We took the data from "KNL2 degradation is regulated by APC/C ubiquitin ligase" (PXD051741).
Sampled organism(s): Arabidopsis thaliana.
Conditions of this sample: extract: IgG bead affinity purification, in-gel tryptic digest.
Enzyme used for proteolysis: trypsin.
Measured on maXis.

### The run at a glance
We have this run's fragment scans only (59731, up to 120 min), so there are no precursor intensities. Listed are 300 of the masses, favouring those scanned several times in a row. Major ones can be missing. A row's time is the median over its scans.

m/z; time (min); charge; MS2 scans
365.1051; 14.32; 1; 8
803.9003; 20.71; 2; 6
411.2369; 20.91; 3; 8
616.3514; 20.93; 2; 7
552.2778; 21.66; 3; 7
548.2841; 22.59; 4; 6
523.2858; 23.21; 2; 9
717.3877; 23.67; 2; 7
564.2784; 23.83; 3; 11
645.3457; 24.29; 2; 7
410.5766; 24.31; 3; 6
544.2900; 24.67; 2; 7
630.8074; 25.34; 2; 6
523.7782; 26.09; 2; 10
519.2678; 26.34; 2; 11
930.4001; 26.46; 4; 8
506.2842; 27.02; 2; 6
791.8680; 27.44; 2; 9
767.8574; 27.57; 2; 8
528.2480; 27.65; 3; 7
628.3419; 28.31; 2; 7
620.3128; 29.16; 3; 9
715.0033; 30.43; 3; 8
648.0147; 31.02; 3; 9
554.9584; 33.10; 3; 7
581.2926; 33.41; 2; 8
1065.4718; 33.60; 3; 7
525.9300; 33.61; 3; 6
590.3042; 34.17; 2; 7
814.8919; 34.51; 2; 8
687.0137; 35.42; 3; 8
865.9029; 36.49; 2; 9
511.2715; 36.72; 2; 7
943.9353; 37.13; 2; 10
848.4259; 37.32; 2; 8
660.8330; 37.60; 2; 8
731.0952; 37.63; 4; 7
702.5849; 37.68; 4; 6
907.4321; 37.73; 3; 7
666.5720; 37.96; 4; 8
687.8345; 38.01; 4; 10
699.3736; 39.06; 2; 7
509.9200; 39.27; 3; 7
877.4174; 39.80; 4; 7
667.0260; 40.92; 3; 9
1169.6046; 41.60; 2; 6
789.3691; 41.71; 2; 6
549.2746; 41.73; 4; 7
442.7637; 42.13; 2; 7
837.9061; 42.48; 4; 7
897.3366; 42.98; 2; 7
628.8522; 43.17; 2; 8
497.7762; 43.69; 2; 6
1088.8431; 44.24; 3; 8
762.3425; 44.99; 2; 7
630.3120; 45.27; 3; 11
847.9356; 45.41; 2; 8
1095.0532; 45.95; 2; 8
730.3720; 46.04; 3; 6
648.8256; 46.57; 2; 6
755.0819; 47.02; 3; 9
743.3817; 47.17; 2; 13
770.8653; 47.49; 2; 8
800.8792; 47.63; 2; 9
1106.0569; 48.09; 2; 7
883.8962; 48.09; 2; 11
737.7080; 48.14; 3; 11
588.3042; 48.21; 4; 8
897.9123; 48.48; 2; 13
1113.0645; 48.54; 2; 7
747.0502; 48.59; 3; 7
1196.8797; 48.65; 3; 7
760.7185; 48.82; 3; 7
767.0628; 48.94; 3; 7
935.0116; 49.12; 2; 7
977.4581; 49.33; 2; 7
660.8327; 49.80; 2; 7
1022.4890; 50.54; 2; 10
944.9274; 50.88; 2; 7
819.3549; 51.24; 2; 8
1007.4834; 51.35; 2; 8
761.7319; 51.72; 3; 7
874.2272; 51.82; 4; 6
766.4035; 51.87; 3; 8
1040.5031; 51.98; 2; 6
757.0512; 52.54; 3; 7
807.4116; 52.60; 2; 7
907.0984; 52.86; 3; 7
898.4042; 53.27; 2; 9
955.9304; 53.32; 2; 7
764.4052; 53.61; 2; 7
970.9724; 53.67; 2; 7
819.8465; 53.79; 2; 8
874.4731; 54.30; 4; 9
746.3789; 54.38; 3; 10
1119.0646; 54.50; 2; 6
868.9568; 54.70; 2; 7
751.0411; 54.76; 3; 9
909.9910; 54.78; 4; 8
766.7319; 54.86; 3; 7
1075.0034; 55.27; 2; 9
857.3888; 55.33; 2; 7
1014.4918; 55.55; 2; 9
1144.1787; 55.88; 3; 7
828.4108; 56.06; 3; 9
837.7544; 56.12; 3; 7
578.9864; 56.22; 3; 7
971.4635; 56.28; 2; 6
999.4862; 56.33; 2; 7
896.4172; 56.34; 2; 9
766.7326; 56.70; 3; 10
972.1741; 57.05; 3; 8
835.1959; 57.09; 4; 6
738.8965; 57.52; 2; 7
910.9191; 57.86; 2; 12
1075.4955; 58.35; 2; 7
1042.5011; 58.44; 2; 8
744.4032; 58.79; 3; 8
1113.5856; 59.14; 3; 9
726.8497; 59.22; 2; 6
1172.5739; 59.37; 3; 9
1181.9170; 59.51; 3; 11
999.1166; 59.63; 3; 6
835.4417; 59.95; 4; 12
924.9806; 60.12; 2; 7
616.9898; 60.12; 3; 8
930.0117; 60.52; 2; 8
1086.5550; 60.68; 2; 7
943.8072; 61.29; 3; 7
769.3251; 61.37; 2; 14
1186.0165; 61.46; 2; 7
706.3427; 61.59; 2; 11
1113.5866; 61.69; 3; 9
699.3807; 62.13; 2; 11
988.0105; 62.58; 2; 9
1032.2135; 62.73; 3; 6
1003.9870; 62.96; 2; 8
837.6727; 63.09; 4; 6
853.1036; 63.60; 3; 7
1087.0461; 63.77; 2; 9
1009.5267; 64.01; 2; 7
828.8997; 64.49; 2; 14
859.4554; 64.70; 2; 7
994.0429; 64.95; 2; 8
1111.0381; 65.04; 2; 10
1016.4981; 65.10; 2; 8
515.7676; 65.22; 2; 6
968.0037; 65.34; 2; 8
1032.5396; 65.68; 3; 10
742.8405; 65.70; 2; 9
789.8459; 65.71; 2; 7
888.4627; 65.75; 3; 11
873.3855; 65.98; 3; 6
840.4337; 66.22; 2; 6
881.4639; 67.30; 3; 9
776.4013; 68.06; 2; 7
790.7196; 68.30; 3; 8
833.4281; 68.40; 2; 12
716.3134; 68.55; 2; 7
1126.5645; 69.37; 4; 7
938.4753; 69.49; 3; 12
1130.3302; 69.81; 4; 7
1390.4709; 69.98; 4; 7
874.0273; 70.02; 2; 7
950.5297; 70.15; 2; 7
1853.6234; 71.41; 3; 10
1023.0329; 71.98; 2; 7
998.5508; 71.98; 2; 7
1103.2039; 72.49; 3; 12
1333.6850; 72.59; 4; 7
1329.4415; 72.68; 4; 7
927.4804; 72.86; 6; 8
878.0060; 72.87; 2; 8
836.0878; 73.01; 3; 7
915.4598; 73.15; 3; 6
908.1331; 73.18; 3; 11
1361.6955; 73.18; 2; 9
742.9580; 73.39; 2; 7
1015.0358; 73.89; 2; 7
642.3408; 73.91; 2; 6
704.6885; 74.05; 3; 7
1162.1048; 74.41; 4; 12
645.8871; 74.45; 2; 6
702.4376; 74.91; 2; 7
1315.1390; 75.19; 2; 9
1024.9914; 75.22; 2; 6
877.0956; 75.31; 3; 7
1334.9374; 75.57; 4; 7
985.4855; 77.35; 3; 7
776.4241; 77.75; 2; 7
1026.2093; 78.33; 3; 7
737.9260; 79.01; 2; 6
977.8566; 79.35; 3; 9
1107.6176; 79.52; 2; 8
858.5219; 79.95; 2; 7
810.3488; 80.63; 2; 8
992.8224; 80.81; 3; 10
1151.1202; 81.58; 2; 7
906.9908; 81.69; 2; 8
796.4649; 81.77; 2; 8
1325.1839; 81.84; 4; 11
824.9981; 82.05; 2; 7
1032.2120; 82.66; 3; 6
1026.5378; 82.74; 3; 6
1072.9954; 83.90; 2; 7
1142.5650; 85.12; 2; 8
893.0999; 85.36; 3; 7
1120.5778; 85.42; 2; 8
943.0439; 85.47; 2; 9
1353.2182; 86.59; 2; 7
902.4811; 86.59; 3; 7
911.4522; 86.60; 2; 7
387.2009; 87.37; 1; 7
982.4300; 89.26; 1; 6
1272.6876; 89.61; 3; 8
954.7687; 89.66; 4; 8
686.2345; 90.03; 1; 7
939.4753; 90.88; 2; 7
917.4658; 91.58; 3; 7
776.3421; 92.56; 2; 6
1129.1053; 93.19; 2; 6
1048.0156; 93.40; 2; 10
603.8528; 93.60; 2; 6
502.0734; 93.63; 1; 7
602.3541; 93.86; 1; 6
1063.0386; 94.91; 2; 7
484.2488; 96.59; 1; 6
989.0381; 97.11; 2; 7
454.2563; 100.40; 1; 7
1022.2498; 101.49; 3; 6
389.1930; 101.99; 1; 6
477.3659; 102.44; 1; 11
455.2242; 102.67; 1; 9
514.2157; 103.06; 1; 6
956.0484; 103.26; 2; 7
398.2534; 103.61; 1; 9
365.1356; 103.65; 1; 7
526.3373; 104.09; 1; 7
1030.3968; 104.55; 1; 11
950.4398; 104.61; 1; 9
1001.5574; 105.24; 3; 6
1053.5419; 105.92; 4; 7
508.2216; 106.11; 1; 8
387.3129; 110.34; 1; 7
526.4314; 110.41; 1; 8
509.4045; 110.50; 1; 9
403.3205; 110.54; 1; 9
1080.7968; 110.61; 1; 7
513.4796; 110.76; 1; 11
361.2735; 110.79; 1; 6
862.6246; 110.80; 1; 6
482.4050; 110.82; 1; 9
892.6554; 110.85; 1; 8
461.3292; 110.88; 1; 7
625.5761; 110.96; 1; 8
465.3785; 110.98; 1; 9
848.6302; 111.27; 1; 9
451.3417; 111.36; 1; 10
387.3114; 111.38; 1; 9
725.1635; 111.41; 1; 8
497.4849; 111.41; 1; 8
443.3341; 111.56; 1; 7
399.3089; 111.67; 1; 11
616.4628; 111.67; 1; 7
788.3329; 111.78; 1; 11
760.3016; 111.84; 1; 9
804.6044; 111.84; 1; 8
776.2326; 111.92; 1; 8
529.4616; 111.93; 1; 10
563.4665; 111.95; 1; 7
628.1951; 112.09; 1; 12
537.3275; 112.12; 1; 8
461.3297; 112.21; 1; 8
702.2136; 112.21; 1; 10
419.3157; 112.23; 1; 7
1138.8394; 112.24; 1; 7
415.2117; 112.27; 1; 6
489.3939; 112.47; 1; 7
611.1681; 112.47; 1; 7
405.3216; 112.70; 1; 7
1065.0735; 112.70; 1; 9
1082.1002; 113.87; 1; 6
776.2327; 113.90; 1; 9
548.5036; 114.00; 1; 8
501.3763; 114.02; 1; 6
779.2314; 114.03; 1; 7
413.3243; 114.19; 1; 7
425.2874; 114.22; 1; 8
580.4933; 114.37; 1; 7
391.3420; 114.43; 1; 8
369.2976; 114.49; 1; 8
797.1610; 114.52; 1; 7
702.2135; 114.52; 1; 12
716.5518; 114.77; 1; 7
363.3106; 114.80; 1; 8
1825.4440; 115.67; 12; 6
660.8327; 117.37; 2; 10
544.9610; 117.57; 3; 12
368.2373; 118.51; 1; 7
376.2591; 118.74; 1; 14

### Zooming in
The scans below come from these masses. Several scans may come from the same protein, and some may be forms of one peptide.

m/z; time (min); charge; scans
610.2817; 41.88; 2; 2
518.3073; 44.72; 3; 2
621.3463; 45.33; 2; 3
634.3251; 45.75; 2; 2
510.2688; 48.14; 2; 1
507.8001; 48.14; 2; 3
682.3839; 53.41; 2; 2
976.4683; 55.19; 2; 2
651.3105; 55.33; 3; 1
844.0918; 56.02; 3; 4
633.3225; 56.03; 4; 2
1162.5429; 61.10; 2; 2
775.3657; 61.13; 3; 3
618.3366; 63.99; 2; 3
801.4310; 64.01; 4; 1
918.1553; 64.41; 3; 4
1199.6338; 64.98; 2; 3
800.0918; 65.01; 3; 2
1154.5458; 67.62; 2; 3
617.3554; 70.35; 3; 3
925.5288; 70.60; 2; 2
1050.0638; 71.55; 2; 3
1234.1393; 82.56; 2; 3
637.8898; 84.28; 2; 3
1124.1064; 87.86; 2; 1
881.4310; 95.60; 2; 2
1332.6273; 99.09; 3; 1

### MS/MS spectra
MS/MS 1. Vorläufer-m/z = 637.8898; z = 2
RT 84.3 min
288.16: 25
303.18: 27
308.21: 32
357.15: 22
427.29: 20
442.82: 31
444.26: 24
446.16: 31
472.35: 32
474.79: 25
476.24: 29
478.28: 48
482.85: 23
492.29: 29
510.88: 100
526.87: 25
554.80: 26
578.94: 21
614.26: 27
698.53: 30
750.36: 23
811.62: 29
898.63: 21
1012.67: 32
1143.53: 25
Peak identities: [(472.35, "y4"), (698.53, "y6"), (898.63, "y8"), (1012.67, "y9"), (446.16, "b4-18")]
Candidate: DFNSLLLVLLK [90%]
From: DNA replication licensing factor MCM2 (MCM2, Q9LPD9)

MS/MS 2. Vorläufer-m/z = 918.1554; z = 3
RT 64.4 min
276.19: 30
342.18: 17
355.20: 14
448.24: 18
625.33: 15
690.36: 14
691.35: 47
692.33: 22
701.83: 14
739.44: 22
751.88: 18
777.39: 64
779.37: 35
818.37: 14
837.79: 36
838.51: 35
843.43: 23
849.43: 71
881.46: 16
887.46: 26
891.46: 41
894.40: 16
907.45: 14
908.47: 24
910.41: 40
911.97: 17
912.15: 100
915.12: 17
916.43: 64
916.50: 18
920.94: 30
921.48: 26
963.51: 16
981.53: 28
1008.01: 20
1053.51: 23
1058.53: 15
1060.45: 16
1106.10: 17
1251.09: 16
Peak identities: [(355.20, "y3"), (739.44, "y7"), (838.51, "y8"), (981.53, "b9"), (963.51, "b9-18"), (912.15, "prec-18^3")]
Candidate: ELDGKPDLIIGNYSDGNLVASLLAHK [60%]
From: Sucrose synthase 1 (SUS1, P49040) (or a close relative), if the peptide is right

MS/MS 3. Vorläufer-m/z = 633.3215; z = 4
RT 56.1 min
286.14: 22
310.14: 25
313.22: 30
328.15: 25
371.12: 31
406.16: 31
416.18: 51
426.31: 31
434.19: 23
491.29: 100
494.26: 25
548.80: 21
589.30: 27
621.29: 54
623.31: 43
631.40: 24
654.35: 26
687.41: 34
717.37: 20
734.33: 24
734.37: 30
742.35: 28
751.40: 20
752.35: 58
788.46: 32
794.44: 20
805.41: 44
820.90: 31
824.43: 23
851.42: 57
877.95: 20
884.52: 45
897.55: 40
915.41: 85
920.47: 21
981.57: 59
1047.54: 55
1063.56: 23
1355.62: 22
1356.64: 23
Peak identities: [(494.26, "y4"), (623.31, "y5"), (752.35, "y6"), (915.41, "y7"), (1355.62, "y11"), (621.29, "b5"), (734.37, "b6"), (805.41, "b7"), (1047.54, "b9"), (734.33, "y6-18"), (328.15, "internal PET"), (406.16, "internal EEF")]
Candidate: KAEEYLAELKPETLYEEFEAK [90%]
From: a variant or close relative of Sucrose synthase 1 (SUS1, P49040)

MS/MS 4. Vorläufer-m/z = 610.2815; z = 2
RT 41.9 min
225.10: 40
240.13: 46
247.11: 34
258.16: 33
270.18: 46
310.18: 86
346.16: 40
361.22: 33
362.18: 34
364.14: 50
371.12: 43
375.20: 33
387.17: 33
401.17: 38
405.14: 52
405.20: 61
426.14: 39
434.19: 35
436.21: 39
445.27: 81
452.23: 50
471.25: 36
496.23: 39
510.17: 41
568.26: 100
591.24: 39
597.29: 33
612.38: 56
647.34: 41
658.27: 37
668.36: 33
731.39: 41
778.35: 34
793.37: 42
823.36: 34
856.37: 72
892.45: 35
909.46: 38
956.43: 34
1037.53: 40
Peak identities: [(310.18, "y2"), (568.26, "y4"), (909.46, "y7"), (426.14, "b3"), (247.11, "b2-64")]
Candidate: M[Oxidation]YDLIEEYK [90%]
From: Sucrose synthase 1 (SUS1, P49040)

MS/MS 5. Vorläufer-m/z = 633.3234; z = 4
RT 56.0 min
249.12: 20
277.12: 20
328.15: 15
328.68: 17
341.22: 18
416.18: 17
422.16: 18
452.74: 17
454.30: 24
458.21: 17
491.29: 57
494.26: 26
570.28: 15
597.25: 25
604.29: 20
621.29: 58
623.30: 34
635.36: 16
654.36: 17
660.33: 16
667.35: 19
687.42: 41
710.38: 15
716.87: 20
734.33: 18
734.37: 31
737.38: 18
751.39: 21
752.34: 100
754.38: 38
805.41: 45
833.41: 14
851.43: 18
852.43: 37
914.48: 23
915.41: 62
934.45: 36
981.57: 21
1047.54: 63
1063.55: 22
The same precursor as scan 3 and at about the same time. Shared peaks include scan 3's b5, b6, b7, b9, y4, y5, y6 and y7.
Peak identities: [(494.26, "y4"), (623.30, "y5"), (752.34, "y6"), (915.41, "y7"), (458.21, "y7^2"), (621.29, "b5"), (734.37, "b6"), (805.41, "b7"), (934.45, "b8"), (1047.54, "b9"), (734.33, "y6-18"), (249.12, "internal EF-28"), (277.12, "internal EF"), (328.15, "internal PET")]
Candidate: KAEEYLAELKPETLYEEFEAK [90%]
From: a variant or close relative of Sucrose synthase 1 (SUS1, P49040)

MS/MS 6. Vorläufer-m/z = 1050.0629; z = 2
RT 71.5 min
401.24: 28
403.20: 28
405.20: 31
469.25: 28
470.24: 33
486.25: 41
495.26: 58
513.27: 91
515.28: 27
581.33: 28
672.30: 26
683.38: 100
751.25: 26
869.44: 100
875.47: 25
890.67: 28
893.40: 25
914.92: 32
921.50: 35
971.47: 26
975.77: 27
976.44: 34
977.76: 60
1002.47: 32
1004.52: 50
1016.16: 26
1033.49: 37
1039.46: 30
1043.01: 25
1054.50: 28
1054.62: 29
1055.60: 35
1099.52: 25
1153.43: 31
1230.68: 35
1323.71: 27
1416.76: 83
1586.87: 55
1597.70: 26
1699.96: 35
Peak identities: [(875.47, "y8"), (1004.52, "y9"), (1230.68, "y11"), (1416.76, "y13"), (1586.87, "y15"), (1699.96, "y16"), (921.50, "y18^2"), (513.27, "b5"), (683.38, "b7"), (869.44, "b9"), (1323.71, "b13"), (495.26, "b5-18")]
Candidate: EQAAIGLGELIEVTSEQALK [90%]
From: Protein ILITYHIA (ILA, F4I893)

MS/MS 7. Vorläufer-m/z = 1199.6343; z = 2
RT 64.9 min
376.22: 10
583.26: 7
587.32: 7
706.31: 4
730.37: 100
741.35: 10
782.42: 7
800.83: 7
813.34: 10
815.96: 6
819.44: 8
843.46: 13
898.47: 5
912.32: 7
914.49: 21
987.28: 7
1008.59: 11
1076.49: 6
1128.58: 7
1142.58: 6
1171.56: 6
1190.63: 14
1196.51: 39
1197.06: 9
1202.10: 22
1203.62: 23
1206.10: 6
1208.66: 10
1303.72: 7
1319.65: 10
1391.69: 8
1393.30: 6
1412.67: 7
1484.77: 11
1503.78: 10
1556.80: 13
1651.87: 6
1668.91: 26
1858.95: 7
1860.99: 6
Peak identities: [(376.22, "y3"), (730.37, "y6"), (843.46, "y7"), (914.49, "y8"), (1319.65, "y11"), (1503.78, "y13"), (1858.95, "y16"), (782.42, "b7"), (1008.59, "b9"), (1208.66, "b11"), (1484.77, "b13"), (1668.91, "b15"), (1651.87, "b15-17"), (1190.63, "prec-18^2")]
Candidate: GILQQNQIIAEFEALPEQTQK [99%]
From: a variant or close relative of Sucrose synthase 1 (SUS1, P49040)

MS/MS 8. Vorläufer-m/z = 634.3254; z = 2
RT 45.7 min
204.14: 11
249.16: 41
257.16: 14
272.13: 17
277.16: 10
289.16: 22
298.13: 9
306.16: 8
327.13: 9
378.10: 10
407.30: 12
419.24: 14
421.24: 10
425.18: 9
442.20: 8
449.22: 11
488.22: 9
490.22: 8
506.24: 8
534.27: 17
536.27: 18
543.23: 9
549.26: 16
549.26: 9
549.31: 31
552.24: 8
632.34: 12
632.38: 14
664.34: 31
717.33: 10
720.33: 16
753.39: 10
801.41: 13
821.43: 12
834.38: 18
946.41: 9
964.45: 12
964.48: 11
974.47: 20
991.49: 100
Peak identities: [(549.31, "y4"), (664.34, "y5"), (991.49, "y9"), (277.16, "b2"), (272.13, "y2-17"), (974.47, "y9-17"), (488.22, "b5-17"), (249.16, "a2")]
Candidate: YIGNGVDFLNR [90%]
From: Sucrose synthase 1 (SUS1, P49040)

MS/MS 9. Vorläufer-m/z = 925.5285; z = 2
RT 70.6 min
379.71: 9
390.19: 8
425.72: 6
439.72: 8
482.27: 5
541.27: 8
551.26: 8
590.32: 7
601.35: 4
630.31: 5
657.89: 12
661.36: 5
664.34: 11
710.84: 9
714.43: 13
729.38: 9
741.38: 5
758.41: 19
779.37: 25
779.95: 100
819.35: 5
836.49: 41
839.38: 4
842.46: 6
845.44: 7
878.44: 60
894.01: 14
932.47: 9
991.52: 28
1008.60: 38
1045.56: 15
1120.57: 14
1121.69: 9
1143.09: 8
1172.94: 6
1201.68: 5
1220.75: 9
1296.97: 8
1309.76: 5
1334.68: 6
Peak identities: [(1008.60, "y9"), (1121.69, "y10"), (1220.75, "y11"), (630.31, "b6"), (729.38, "b7"), (842.46, "b8")]
Candidate: STQEAIVLPPWVALAVR [55%]
From: Sucrose synthase 1 (SUS1, P49040), if the peptide is right

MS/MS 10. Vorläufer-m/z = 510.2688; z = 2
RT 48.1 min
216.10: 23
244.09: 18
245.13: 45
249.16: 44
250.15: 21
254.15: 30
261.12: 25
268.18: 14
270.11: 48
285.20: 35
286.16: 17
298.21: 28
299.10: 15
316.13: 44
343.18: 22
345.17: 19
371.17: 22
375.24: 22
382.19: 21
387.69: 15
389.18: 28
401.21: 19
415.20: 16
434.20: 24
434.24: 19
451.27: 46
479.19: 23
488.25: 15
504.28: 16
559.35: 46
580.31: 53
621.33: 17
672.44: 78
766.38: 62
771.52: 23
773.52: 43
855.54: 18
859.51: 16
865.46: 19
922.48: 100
Peak identities: [(451.27, "y3"), (580.31, "y4"), (766.38, "y5"), (865.46, "y6"), (922.48, "y7"), (254.15, "b3"), (434.24, "y3-17"), (415.20, "internal VWE")]
Candidate: PGVWEYLR [99%]
From: Sucrose synthase 1 (SUS1, P49040)

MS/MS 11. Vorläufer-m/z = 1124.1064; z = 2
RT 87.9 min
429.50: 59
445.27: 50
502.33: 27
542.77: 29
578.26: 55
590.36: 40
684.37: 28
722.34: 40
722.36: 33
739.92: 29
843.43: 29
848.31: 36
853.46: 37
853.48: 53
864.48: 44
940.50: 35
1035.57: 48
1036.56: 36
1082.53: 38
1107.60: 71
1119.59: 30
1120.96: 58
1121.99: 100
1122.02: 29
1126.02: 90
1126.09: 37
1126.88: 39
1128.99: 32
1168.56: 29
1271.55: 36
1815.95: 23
Peak identities: [(502.33, "y4"), (864.48, "y8"), (1107.60, "y11"), (853.48, "b8"), (940.50, "b9"), (722.36, "b7-18"), (1035.57, "b10-18")]
Candidate: [Acetyl]-ASPLESLLSISGSVSTSSTLIR [60%]
From: Protein ILITYHIA (ILA, F4I893), if the peptide is right

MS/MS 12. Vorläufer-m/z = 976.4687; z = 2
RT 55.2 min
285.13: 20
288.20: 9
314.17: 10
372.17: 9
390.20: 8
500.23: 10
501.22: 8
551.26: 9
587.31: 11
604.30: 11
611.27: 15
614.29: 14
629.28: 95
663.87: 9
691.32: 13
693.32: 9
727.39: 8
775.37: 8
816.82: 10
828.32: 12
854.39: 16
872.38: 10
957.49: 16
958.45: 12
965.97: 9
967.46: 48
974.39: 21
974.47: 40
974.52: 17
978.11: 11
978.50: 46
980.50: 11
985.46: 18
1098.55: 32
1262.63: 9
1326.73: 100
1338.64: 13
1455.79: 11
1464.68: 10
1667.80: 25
Peak identities: [(390.20, "y3"), (604.30, "y5"), (691.32, "y6"), (854.39, "y7"), (967.46, "y8"), (1338.64, "y11"), (1667.80, "y14"), (285.13, "b2"), (372.17, "b3"), (614.29, "b5"), (872.38, "b7"), (985.46, "b8"), (1098.55, "b9"), (501.22, "internal EIEE")]
Candidate: FHSEIEELLYSDVENK [99%]
From: Sucrose synthase 1 (SUS1, P49040)

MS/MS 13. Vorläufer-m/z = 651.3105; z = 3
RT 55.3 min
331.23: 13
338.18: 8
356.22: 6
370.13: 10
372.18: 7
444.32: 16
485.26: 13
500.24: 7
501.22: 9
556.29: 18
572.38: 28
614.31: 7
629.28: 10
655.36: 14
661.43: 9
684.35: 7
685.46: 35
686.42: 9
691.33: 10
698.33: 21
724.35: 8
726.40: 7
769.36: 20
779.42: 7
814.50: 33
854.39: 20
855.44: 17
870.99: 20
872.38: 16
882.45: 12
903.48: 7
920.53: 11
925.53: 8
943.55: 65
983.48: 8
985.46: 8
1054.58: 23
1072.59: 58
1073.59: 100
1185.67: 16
Same neutral mass as scan 12, in a different charge state and at about the same time. The peaks in common include that scan's b7, b8, y6 and y7.
Peak identities: [(691.33, "y6"), (854.39, "y7"), (501.22, "b4"), (372.18, "b6^2"), (872.38, "b7"), (985.46, "b8")]
Candidate: FHSEIEELLYSDVENK [90%]
From: Sucrose synthase 1 (SUS1, P49040)
Looks chimeric with: LLEEEIQILAK [z=2] - y3 331.23, b3 356.22, y4 444.32, b4 485.26, y5 572.38, b5 614.31, y6 685.46, y7 814.50, b7 855.44, y8 943.55, y9 1072.59, y10 1185.67

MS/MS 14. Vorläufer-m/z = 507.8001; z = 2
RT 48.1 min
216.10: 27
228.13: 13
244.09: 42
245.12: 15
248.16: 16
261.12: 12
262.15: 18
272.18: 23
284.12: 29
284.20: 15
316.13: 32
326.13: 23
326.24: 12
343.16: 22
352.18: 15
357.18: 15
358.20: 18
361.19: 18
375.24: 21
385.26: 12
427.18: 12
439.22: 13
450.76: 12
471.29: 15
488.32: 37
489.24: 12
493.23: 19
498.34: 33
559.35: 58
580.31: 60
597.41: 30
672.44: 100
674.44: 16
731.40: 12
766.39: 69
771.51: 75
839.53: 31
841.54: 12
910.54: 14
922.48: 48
Peak identities: [(262.15, "y2"), (375.24, "y3"), (488.32, "y4"), (559.35, "y5"), (672.44, "y6"), (771.51, "y7"), (244.09, "b2"), (343.16, "b3"), (245.12, "y2-17"), (358.20, "y3-17"), (471.29, "y4-17"), (326.13, "b3-17"), (439.22, "b4-17"), (216.10, "a2"), (284.20, "internal VLA")]
Candidate: NEVLALLSR [99%]
From: Sucrose synthase 1 (SUS1, P49040)

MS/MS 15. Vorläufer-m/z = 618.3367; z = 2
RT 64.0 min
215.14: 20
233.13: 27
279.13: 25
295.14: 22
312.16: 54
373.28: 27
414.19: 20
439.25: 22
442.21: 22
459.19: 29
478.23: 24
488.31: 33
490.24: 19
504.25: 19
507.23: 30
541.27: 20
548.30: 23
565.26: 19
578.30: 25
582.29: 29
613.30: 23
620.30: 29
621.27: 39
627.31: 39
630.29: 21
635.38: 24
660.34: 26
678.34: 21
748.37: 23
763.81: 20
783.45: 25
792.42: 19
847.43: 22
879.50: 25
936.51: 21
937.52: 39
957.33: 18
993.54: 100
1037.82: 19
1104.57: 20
Peak identities: [(373.28, "y3"), (488.31, "y4"), (635.38, "y5"), (879.50, "y7"), (936.51, "y8"), (993.54, "y9"), (748.37, "b7"), (1104.57, "y10-18"), (215.14, "a2"), (507.23, "internal PFFD"), (620.30, "internal PFFDL")]
Candidate: LEGGPFFDLLK [99%]
From: Sucrose synthase 1 (SUS1, P49040)

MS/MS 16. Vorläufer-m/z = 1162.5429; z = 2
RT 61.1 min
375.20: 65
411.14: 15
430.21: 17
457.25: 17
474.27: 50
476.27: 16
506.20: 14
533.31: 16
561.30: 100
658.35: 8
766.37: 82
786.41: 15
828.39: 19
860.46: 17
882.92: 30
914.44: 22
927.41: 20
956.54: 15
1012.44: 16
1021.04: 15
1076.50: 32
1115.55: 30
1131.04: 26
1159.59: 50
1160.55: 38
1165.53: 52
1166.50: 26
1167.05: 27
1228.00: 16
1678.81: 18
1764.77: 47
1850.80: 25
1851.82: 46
Peak identities: [(766.37, "y6"), (1076.50, "y8"), (1850.80, "y16"), (375.20, "b3"), (474.27, "b4"), (561.30, "b5"), (658.35, "b6"), (786.41, "b8"), (457.25, "b4-17"), (533.31, "a5")]
Candidate: FNIVSPGADM[Oxidation]SIYFPYTEEK [90%]
From: Sucrose synthase 1 (SUS1, P49040)

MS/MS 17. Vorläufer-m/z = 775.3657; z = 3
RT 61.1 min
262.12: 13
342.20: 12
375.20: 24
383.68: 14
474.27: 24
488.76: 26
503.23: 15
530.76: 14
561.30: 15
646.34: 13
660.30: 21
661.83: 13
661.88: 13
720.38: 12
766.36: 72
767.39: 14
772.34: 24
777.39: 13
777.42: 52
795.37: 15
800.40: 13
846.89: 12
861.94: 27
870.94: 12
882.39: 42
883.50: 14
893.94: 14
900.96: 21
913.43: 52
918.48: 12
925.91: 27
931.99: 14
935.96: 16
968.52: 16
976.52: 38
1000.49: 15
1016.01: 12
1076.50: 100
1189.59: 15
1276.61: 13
Same neutral mass as scan 16, in a different charge state and at about the same time. Recurring here: scan 16's b3, b4, b5, y6 and y8.
Peak identities: [(766.36, "y6"), (383.68, "y6^2"), (913.43, "y7"), (1076.50, "y8"), (1189.59, "y9"), (1276.61, "y10"), (882.39, "y15^2"), (925.91, "y16^2"), (262.12, "b2"), (375.20, "b3"), (474.27, "b4"), (561.30, "b5")]
Candidate: FNIVSPGADM[Oxidation]SIYFPYTEEK [90%]
From: Sucrose synthase 1 (SUS1, P49040)

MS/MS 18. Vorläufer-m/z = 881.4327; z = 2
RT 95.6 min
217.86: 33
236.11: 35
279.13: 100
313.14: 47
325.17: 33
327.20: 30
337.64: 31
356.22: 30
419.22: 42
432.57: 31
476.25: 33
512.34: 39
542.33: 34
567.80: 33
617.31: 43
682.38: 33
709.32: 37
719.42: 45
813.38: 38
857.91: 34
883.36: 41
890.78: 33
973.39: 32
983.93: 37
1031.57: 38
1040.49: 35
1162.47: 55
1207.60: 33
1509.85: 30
Peak identities: [(709.32, "y7"), (476.25, "b5")]
Candidate: ASGLFSFQKSMASGSTR [55%]
From: Alpha/beta-Hydrolases superfamily protein (At1g51300, A0A1P8AUU6), if the peptide is right

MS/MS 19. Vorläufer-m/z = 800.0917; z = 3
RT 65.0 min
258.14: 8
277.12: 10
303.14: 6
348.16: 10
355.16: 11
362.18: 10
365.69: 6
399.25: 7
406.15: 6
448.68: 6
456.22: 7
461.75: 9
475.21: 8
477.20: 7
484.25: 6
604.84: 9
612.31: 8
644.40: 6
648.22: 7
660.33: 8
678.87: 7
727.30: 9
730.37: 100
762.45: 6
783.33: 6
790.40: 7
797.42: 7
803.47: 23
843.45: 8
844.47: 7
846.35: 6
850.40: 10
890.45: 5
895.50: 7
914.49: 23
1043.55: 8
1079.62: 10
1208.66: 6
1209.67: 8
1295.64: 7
Same neutral mass as scan 7, in a different charge state and at about the same time. The peaks in common include that scan's b11, y6, y7 and y8.
Peak identities: [(730.37, "y6"), (365.69, "y6^2"), (843.45, "y7"), (914.49, "y8"), (1043.55, "y9"), (660.33, "y11^2"), (895.50, "b8"), (1079.62, "b10"), (1208.66, "b11"), (258.14, "y2-17"), (348.16, "internal AEF"), (477.20, "internal AEFE"), (484.25, "internal LQQN"), (1209.67, "b11 iso1")]
Candidate: GILQQNQIIAEFEALPEQTQK [90%]
From: a variant or close relative of Sucrose synthase 1 (SUS1, P49040)

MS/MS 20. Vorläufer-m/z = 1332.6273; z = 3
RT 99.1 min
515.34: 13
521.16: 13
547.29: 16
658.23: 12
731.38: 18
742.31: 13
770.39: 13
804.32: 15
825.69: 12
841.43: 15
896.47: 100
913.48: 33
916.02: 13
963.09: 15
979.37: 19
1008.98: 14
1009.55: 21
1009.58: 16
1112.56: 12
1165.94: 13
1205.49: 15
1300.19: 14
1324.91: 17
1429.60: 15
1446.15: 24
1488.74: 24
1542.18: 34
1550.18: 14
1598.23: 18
Peak identities: nothing assigned
Candidate: none found

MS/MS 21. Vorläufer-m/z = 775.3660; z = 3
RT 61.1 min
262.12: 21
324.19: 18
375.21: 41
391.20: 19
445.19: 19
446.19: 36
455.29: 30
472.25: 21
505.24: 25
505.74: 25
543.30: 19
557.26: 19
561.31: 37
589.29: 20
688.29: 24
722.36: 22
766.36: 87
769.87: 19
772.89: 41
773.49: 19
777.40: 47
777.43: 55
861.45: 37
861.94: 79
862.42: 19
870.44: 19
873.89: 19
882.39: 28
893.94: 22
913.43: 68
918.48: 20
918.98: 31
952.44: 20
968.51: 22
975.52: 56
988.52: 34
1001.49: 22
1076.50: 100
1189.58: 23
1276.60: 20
The same precursor as scan 17 and at about the same time. Recurring here: scan 17's b3, b5, y6, y7, y8, y9, y10 and y15^2.
Peak identities: [(766.36, "y6"), (913.43, "y7"), (1076.50, "y8"), (1189.58, "y9"), (1276.60, "y10"), (882.39, "y15^2"), (262.12, "b2"), (375.21, "b3"), (561.31, "b5"), (873.89, "y15-17^2"), (543.30, "b5-18")]
Candidate: FNIVSPGADM[Oxidation]SIYFPYTEEK [90%]
From: Sucrose synthase 1 (SUS1, P49040)

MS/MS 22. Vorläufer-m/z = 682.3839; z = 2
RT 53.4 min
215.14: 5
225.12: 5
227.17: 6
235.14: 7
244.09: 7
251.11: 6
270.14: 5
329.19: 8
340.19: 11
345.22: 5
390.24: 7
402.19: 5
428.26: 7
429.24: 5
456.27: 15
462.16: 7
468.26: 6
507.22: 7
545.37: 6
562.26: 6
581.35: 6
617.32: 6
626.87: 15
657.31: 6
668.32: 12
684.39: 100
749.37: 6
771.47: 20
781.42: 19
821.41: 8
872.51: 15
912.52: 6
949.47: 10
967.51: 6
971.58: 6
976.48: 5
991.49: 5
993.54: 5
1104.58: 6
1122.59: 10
Peak identities: [(993.54, "y9"), (1122.59, "y10"), (991.49, "b9"), (1104.58, "b10")]
Candidate: KLEGGPFFDLLK [90%]
From: Sucrose synthase 1 (SUS1, P49040)
Looks chimeric with: LLYVTPELIATK [z=2] - b2 227.17, b3 390.24, y5 545.37, y7 771.47, y8 872.51, y9 971.58

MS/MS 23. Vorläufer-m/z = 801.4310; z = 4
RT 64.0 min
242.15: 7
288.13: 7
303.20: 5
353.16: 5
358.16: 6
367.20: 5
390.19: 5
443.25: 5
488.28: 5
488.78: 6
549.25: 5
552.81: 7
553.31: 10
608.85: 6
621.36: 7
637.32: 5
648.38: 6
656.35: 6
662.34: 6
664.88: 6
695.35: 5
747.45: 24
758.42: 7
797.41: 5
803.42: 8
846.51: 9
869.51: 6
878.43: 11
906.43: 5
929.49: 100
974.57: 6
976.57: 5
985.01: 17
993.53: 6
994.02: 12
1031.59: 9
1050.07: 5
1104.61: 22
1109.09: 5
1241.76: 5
Peak identities: [(303.20, "y3"), (929.49, "y16^2"), (993.53, "y17^2"), (1050.07, "y18^2"), (648.38, "b6"), (747.45, "b7"), (846.51, "b8"), (488.28, "b9^2"), (1104.61, "b10"), (552.81, "b10^2"), (985.01, "y17-17^2"), (242.15, "internal LQ"), (358.16, "internal VEE"), (695.35, "internal PAEFLH"), (994.02, "y17^2 iso1")]
Candidate: VNLHALVVEELQPAEFLHFKEELVDGVK [90%]
From: Sucrose synthase 1 (SUS1, P49040)

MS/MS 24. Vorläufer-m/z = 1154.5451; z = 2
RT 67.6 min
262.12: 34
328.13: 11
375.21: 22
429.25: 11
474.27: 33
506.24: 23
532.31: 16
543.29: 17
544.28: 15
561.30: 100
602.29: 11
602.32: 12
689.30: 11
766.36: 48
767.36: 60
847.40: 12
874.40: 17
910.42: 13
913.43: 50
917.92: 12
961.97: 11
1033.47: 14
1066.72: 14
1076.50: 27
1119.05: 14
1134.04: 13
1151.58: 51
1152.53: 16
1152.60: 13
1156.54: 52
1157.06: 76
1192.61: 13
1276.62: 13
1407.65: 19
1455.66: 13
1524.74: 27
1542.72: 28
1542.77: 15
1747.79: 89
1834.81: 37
Against scan 16, this peptide measures about 16.00 Da lighter. Recurring here: that scan's b3, b4, b5, y6 and y8. Shifted by that mass: scan 16's y16 to 1834.81.
Peak identities: [(506.24, "y4"), (766.36, "y6"), (913.43, "y7"), (1076.50, "y8"), (1276.62, "y10"), (1407.65, "y11"), (1747.79, "y15"), (874.40, "y15^2"), (1834.81, "y16"), (917.92, "y16^2"), (262.12, "b2"), (375.21, "b3"), (474.27, "b4"), (561.30, "b5"), (1542.72, "b14"), (543.29, "b5-18"), (544.28, "b5-17"), (1524.74, "b14-18")]
Candidate: FNIVSPGADMSIYFPYTEEK [99%]
From: Sucrose synthase 1 (SUS1, P49040)

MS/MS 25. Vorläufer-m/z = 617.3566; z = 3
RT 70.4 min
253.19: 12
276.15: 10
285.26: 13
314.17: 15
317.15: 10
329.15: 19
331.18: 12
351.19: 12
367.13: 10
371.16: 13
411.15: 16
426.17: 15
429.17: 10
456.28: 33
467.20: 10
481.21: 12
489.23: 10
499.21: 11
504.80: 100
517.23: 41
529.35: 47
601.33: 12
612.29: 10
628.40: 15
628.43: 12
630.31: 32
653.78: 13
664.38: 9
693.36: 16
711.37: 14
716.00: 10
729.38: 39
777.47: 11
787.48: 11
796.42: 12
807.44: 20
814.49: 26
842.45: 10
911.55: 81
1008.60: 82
Peak identities: [(529.35, "y5"), (814.49, "y7"), (911.55, "y8"), (456.28, "y8^2"), (1008.60, "y9"), (504.80, "y9^2"), (317.15, "b3"), (517.23, "b5"), (630.31, "b6"), (729.38, "b7"), (842.45, "b8"), (429.17, "b4-17"), (499.21, "b5-18"), (612.29, "b6-18"), (711.37, "b7-18"), (489.23, "a5"), (314.17, "internal EAI"), (329.15, "internal QEA")]
Candidate: STQEAIVLPPWVALAVR [99%]
From: Sucrose synthase 1 (SUS1, P49040)

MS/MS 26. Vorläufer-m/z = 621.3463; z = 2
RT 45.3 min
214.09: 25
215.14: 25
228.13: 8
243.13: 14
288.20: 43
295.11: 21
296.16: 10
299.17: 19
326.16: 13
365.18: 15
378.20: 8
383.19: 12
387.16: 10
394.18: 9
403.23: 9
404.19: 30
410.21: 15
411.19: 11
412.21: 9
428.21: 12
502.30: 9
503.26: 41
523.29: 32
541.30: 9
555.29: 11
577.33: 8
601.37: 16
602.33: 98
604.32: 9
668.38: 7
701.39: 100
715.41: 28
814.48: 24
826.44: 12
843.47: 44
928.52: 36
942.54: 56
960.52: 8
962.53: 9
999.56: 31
Peak identities: [(404.19, "y4"), (503.26, "y5"), (602.33, "y6"), (701.39, "y7"), (814.48, "y8"), (928.52, "y9"), (999.56, "y10"), (243.13, "b2"), (428.21, "b4"), (541.30, "b5"), (387.16, "y4-17"), (296.16, "b3-18"), (410.21, "b4-18"), (411.19, "b4-17"), (523.29, "b5-18"), (215.14, "a2"), (228.13, "internal NL"), (299.17, "internal LAN")]
Candidate: ELANLVVVGGDR [99%]
From: Sucrose synthase 1 (SUS1, P49040)

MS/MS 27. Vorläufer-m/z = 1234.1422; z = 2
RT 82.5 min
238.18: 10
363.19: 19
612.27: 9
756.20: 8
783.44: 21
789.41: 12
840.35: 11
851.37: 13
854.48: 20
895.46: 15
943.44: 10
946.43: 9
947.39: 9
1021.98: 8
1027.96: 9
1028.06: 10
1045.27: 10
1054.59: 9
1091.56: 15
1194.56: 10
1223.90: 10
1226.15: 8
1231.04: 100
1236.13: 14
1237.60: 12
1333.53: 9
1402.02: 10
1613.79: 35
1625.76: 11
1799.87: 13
Peak identities: [(363.19, "y3"), (851.37, "y7"), (1613.79, "y14"), (1799.87, "y16"), (783.44, "b7"), (854.48, "b8")]
Candidate: IAIWLADAPQPVLEVMEEVSEK [60%]
From: DNA replication licensing factor MCM2 (MCM2, Q9LPD9), if the peptide is right

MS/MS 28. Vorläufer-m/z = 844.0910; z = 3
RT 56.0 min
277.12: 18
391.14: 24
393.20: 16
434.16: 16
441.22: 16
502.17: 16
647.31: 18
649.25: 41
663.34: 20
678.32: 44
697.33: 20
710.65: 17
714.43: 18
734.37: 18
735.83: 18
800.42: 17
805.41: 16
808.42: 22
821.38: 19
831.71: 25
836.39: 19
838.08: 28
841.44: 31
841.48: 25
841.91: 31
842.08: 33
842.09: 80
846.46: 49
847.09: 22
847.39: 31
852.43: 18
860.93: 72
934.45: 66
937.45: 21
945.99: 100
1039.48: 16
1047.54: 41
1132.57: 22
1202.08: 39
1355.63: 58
Same neutral mass as scan 3, in a different charge state and at about the same time. The peaks in common include that scan's b6, b7, b9 and y11.
Peak identities: [(1355.63, "y11"), (678.32, "y11^2"), (734.37, "b6"), (805.41, "b7"), (934.45, "b8"), (1047.54, "b9"), (838.08, "prec-18^3")]
Candidate: KAEEYLAELKPETLYEEFEAK [90%]
From: a variant or close relative of Sucrose synthase 1 (SUS1, P49040)

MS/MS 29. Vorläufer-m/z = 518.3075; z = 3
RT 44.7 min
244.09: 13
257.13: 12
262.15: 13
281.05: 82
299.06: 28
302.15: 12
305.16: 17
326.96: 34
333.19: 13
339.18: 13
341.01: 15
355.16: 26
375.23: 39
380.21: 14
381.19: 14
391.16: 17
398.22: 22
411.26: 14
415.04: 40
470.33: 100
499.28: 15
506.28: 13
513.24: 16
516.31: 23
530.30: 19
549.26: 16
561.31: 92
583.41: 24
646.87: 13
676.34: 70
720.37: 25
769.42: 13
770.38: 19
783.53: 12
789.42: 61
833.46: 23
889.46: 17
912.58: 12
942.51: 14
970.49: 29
Peak identities: [(470.33, "y4"), (583.41, "y5"), (783.53, "y7"), (912.58, "y8"), (646.87, "y11^2"), (398.22, "b3"), (513.24, "b4"), (257.13, "b4^2"), (770.38, "b6"), (970.49, "b8"), (380.21, "b3-18"), (381.19, "internal HDK"), (411.26, "internal SLLP")]
Candidate: LFHDKESLLPLLK [99%]
From: Sucrose synthase 1 (SUS1, P49040)

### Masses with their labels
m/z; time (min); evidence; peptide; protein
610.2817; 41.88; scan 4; M[Oxidation]YDLIEEYK; SUS1
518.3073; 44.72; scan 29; LFHDKESLLPLLK; SUS1
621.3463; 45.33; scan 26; ELANLVVVGGDR; SUS1
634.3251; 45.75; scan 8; YIGNGVDFLNR; SUS1
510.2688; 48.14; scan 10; PGVWEYLR; SUS1
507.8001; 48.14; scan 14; NEVLALLSR; SUS1
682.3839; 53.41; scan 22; KLEGGPFFDLLK; SUS1
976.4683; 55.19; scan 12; FHSEIEELLYSDVENK; SUS1
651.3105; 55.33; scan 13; FHSEIEELLYSDVENK; SUS1
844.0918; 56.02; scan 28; KAEEYLAELKPETLYEEFEAK; a variant or close relative of SUS1
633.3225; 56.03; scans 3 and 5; KAEEYLAELKPETLYEEFEAK; a variant or close relative of SUS1
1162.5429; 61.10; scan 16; FNIVSPGADM[Oxidation]SIYFPYTEEK; SUS1
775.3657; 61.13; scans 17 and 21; FNIVSPGADM[Oxidation]SIYFPYTEEK; SUS1
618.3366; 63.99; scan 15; LEGGPFFDLLK; SUS1
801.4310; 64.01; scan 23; VNLHALVVEELQPAEFLHFKEELVDGVK; SUS1
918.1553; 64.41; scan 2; ELDGKPDLIIGNYSDGNLVASLLAHK (uncertain); SUS1 (or a close relative), if the peptide is right
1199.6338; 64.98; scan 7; GILQQNQIIAEFEALPEQTQK; a variant or close relative of SUS1
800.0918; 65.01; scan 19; GILQQNQIIAEFEALPEQTQK; a variant or close relative of SUS1
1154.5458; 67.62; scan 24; FNIVSPGADMSIYFPYTEEK; SUS1
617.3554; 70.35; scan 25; STQEAIVLPPWVALAVR; SUS1
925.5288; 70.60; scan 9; STQEAIVLPPWVALAVR (uncertain); SUS1, if the peptide is right
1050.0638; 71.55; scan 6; EQAAIGLGELIEVTSEQALK; ILA
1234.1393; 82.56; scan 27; IAIWLADAPQPVLEVMEEVSEK (uncertain); MCM2, if the peptide is right
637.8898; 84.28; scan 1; DFNSLLLVLLK; MCM2
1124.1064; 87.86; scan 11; [Acetyl]-ASPLESLLSISGSVSTSSTLIR (uncertain); ILA, if the peptide is right
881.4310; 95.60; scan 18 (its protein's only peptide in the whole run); ASGLFSFQKSMASGSTR (uncertain); Alpha/beta-Hydrolases superfamily protein (A0A1P8AUU6), if the peptide is right (rests on one peptide)
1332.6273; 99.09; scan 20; unlabelled; -

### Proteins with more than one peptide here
- Scans 3, 4, 5, 7, 8, 10, 12, 13, 14, 15, 16, 17, 19, 21, 22, 23, 24, 25, 26, 28 and 29: 14 peptides of Sucrose synthase 1 (SUS1, P49040) or of its close relatives. Scans 2 and 9 may belong here too.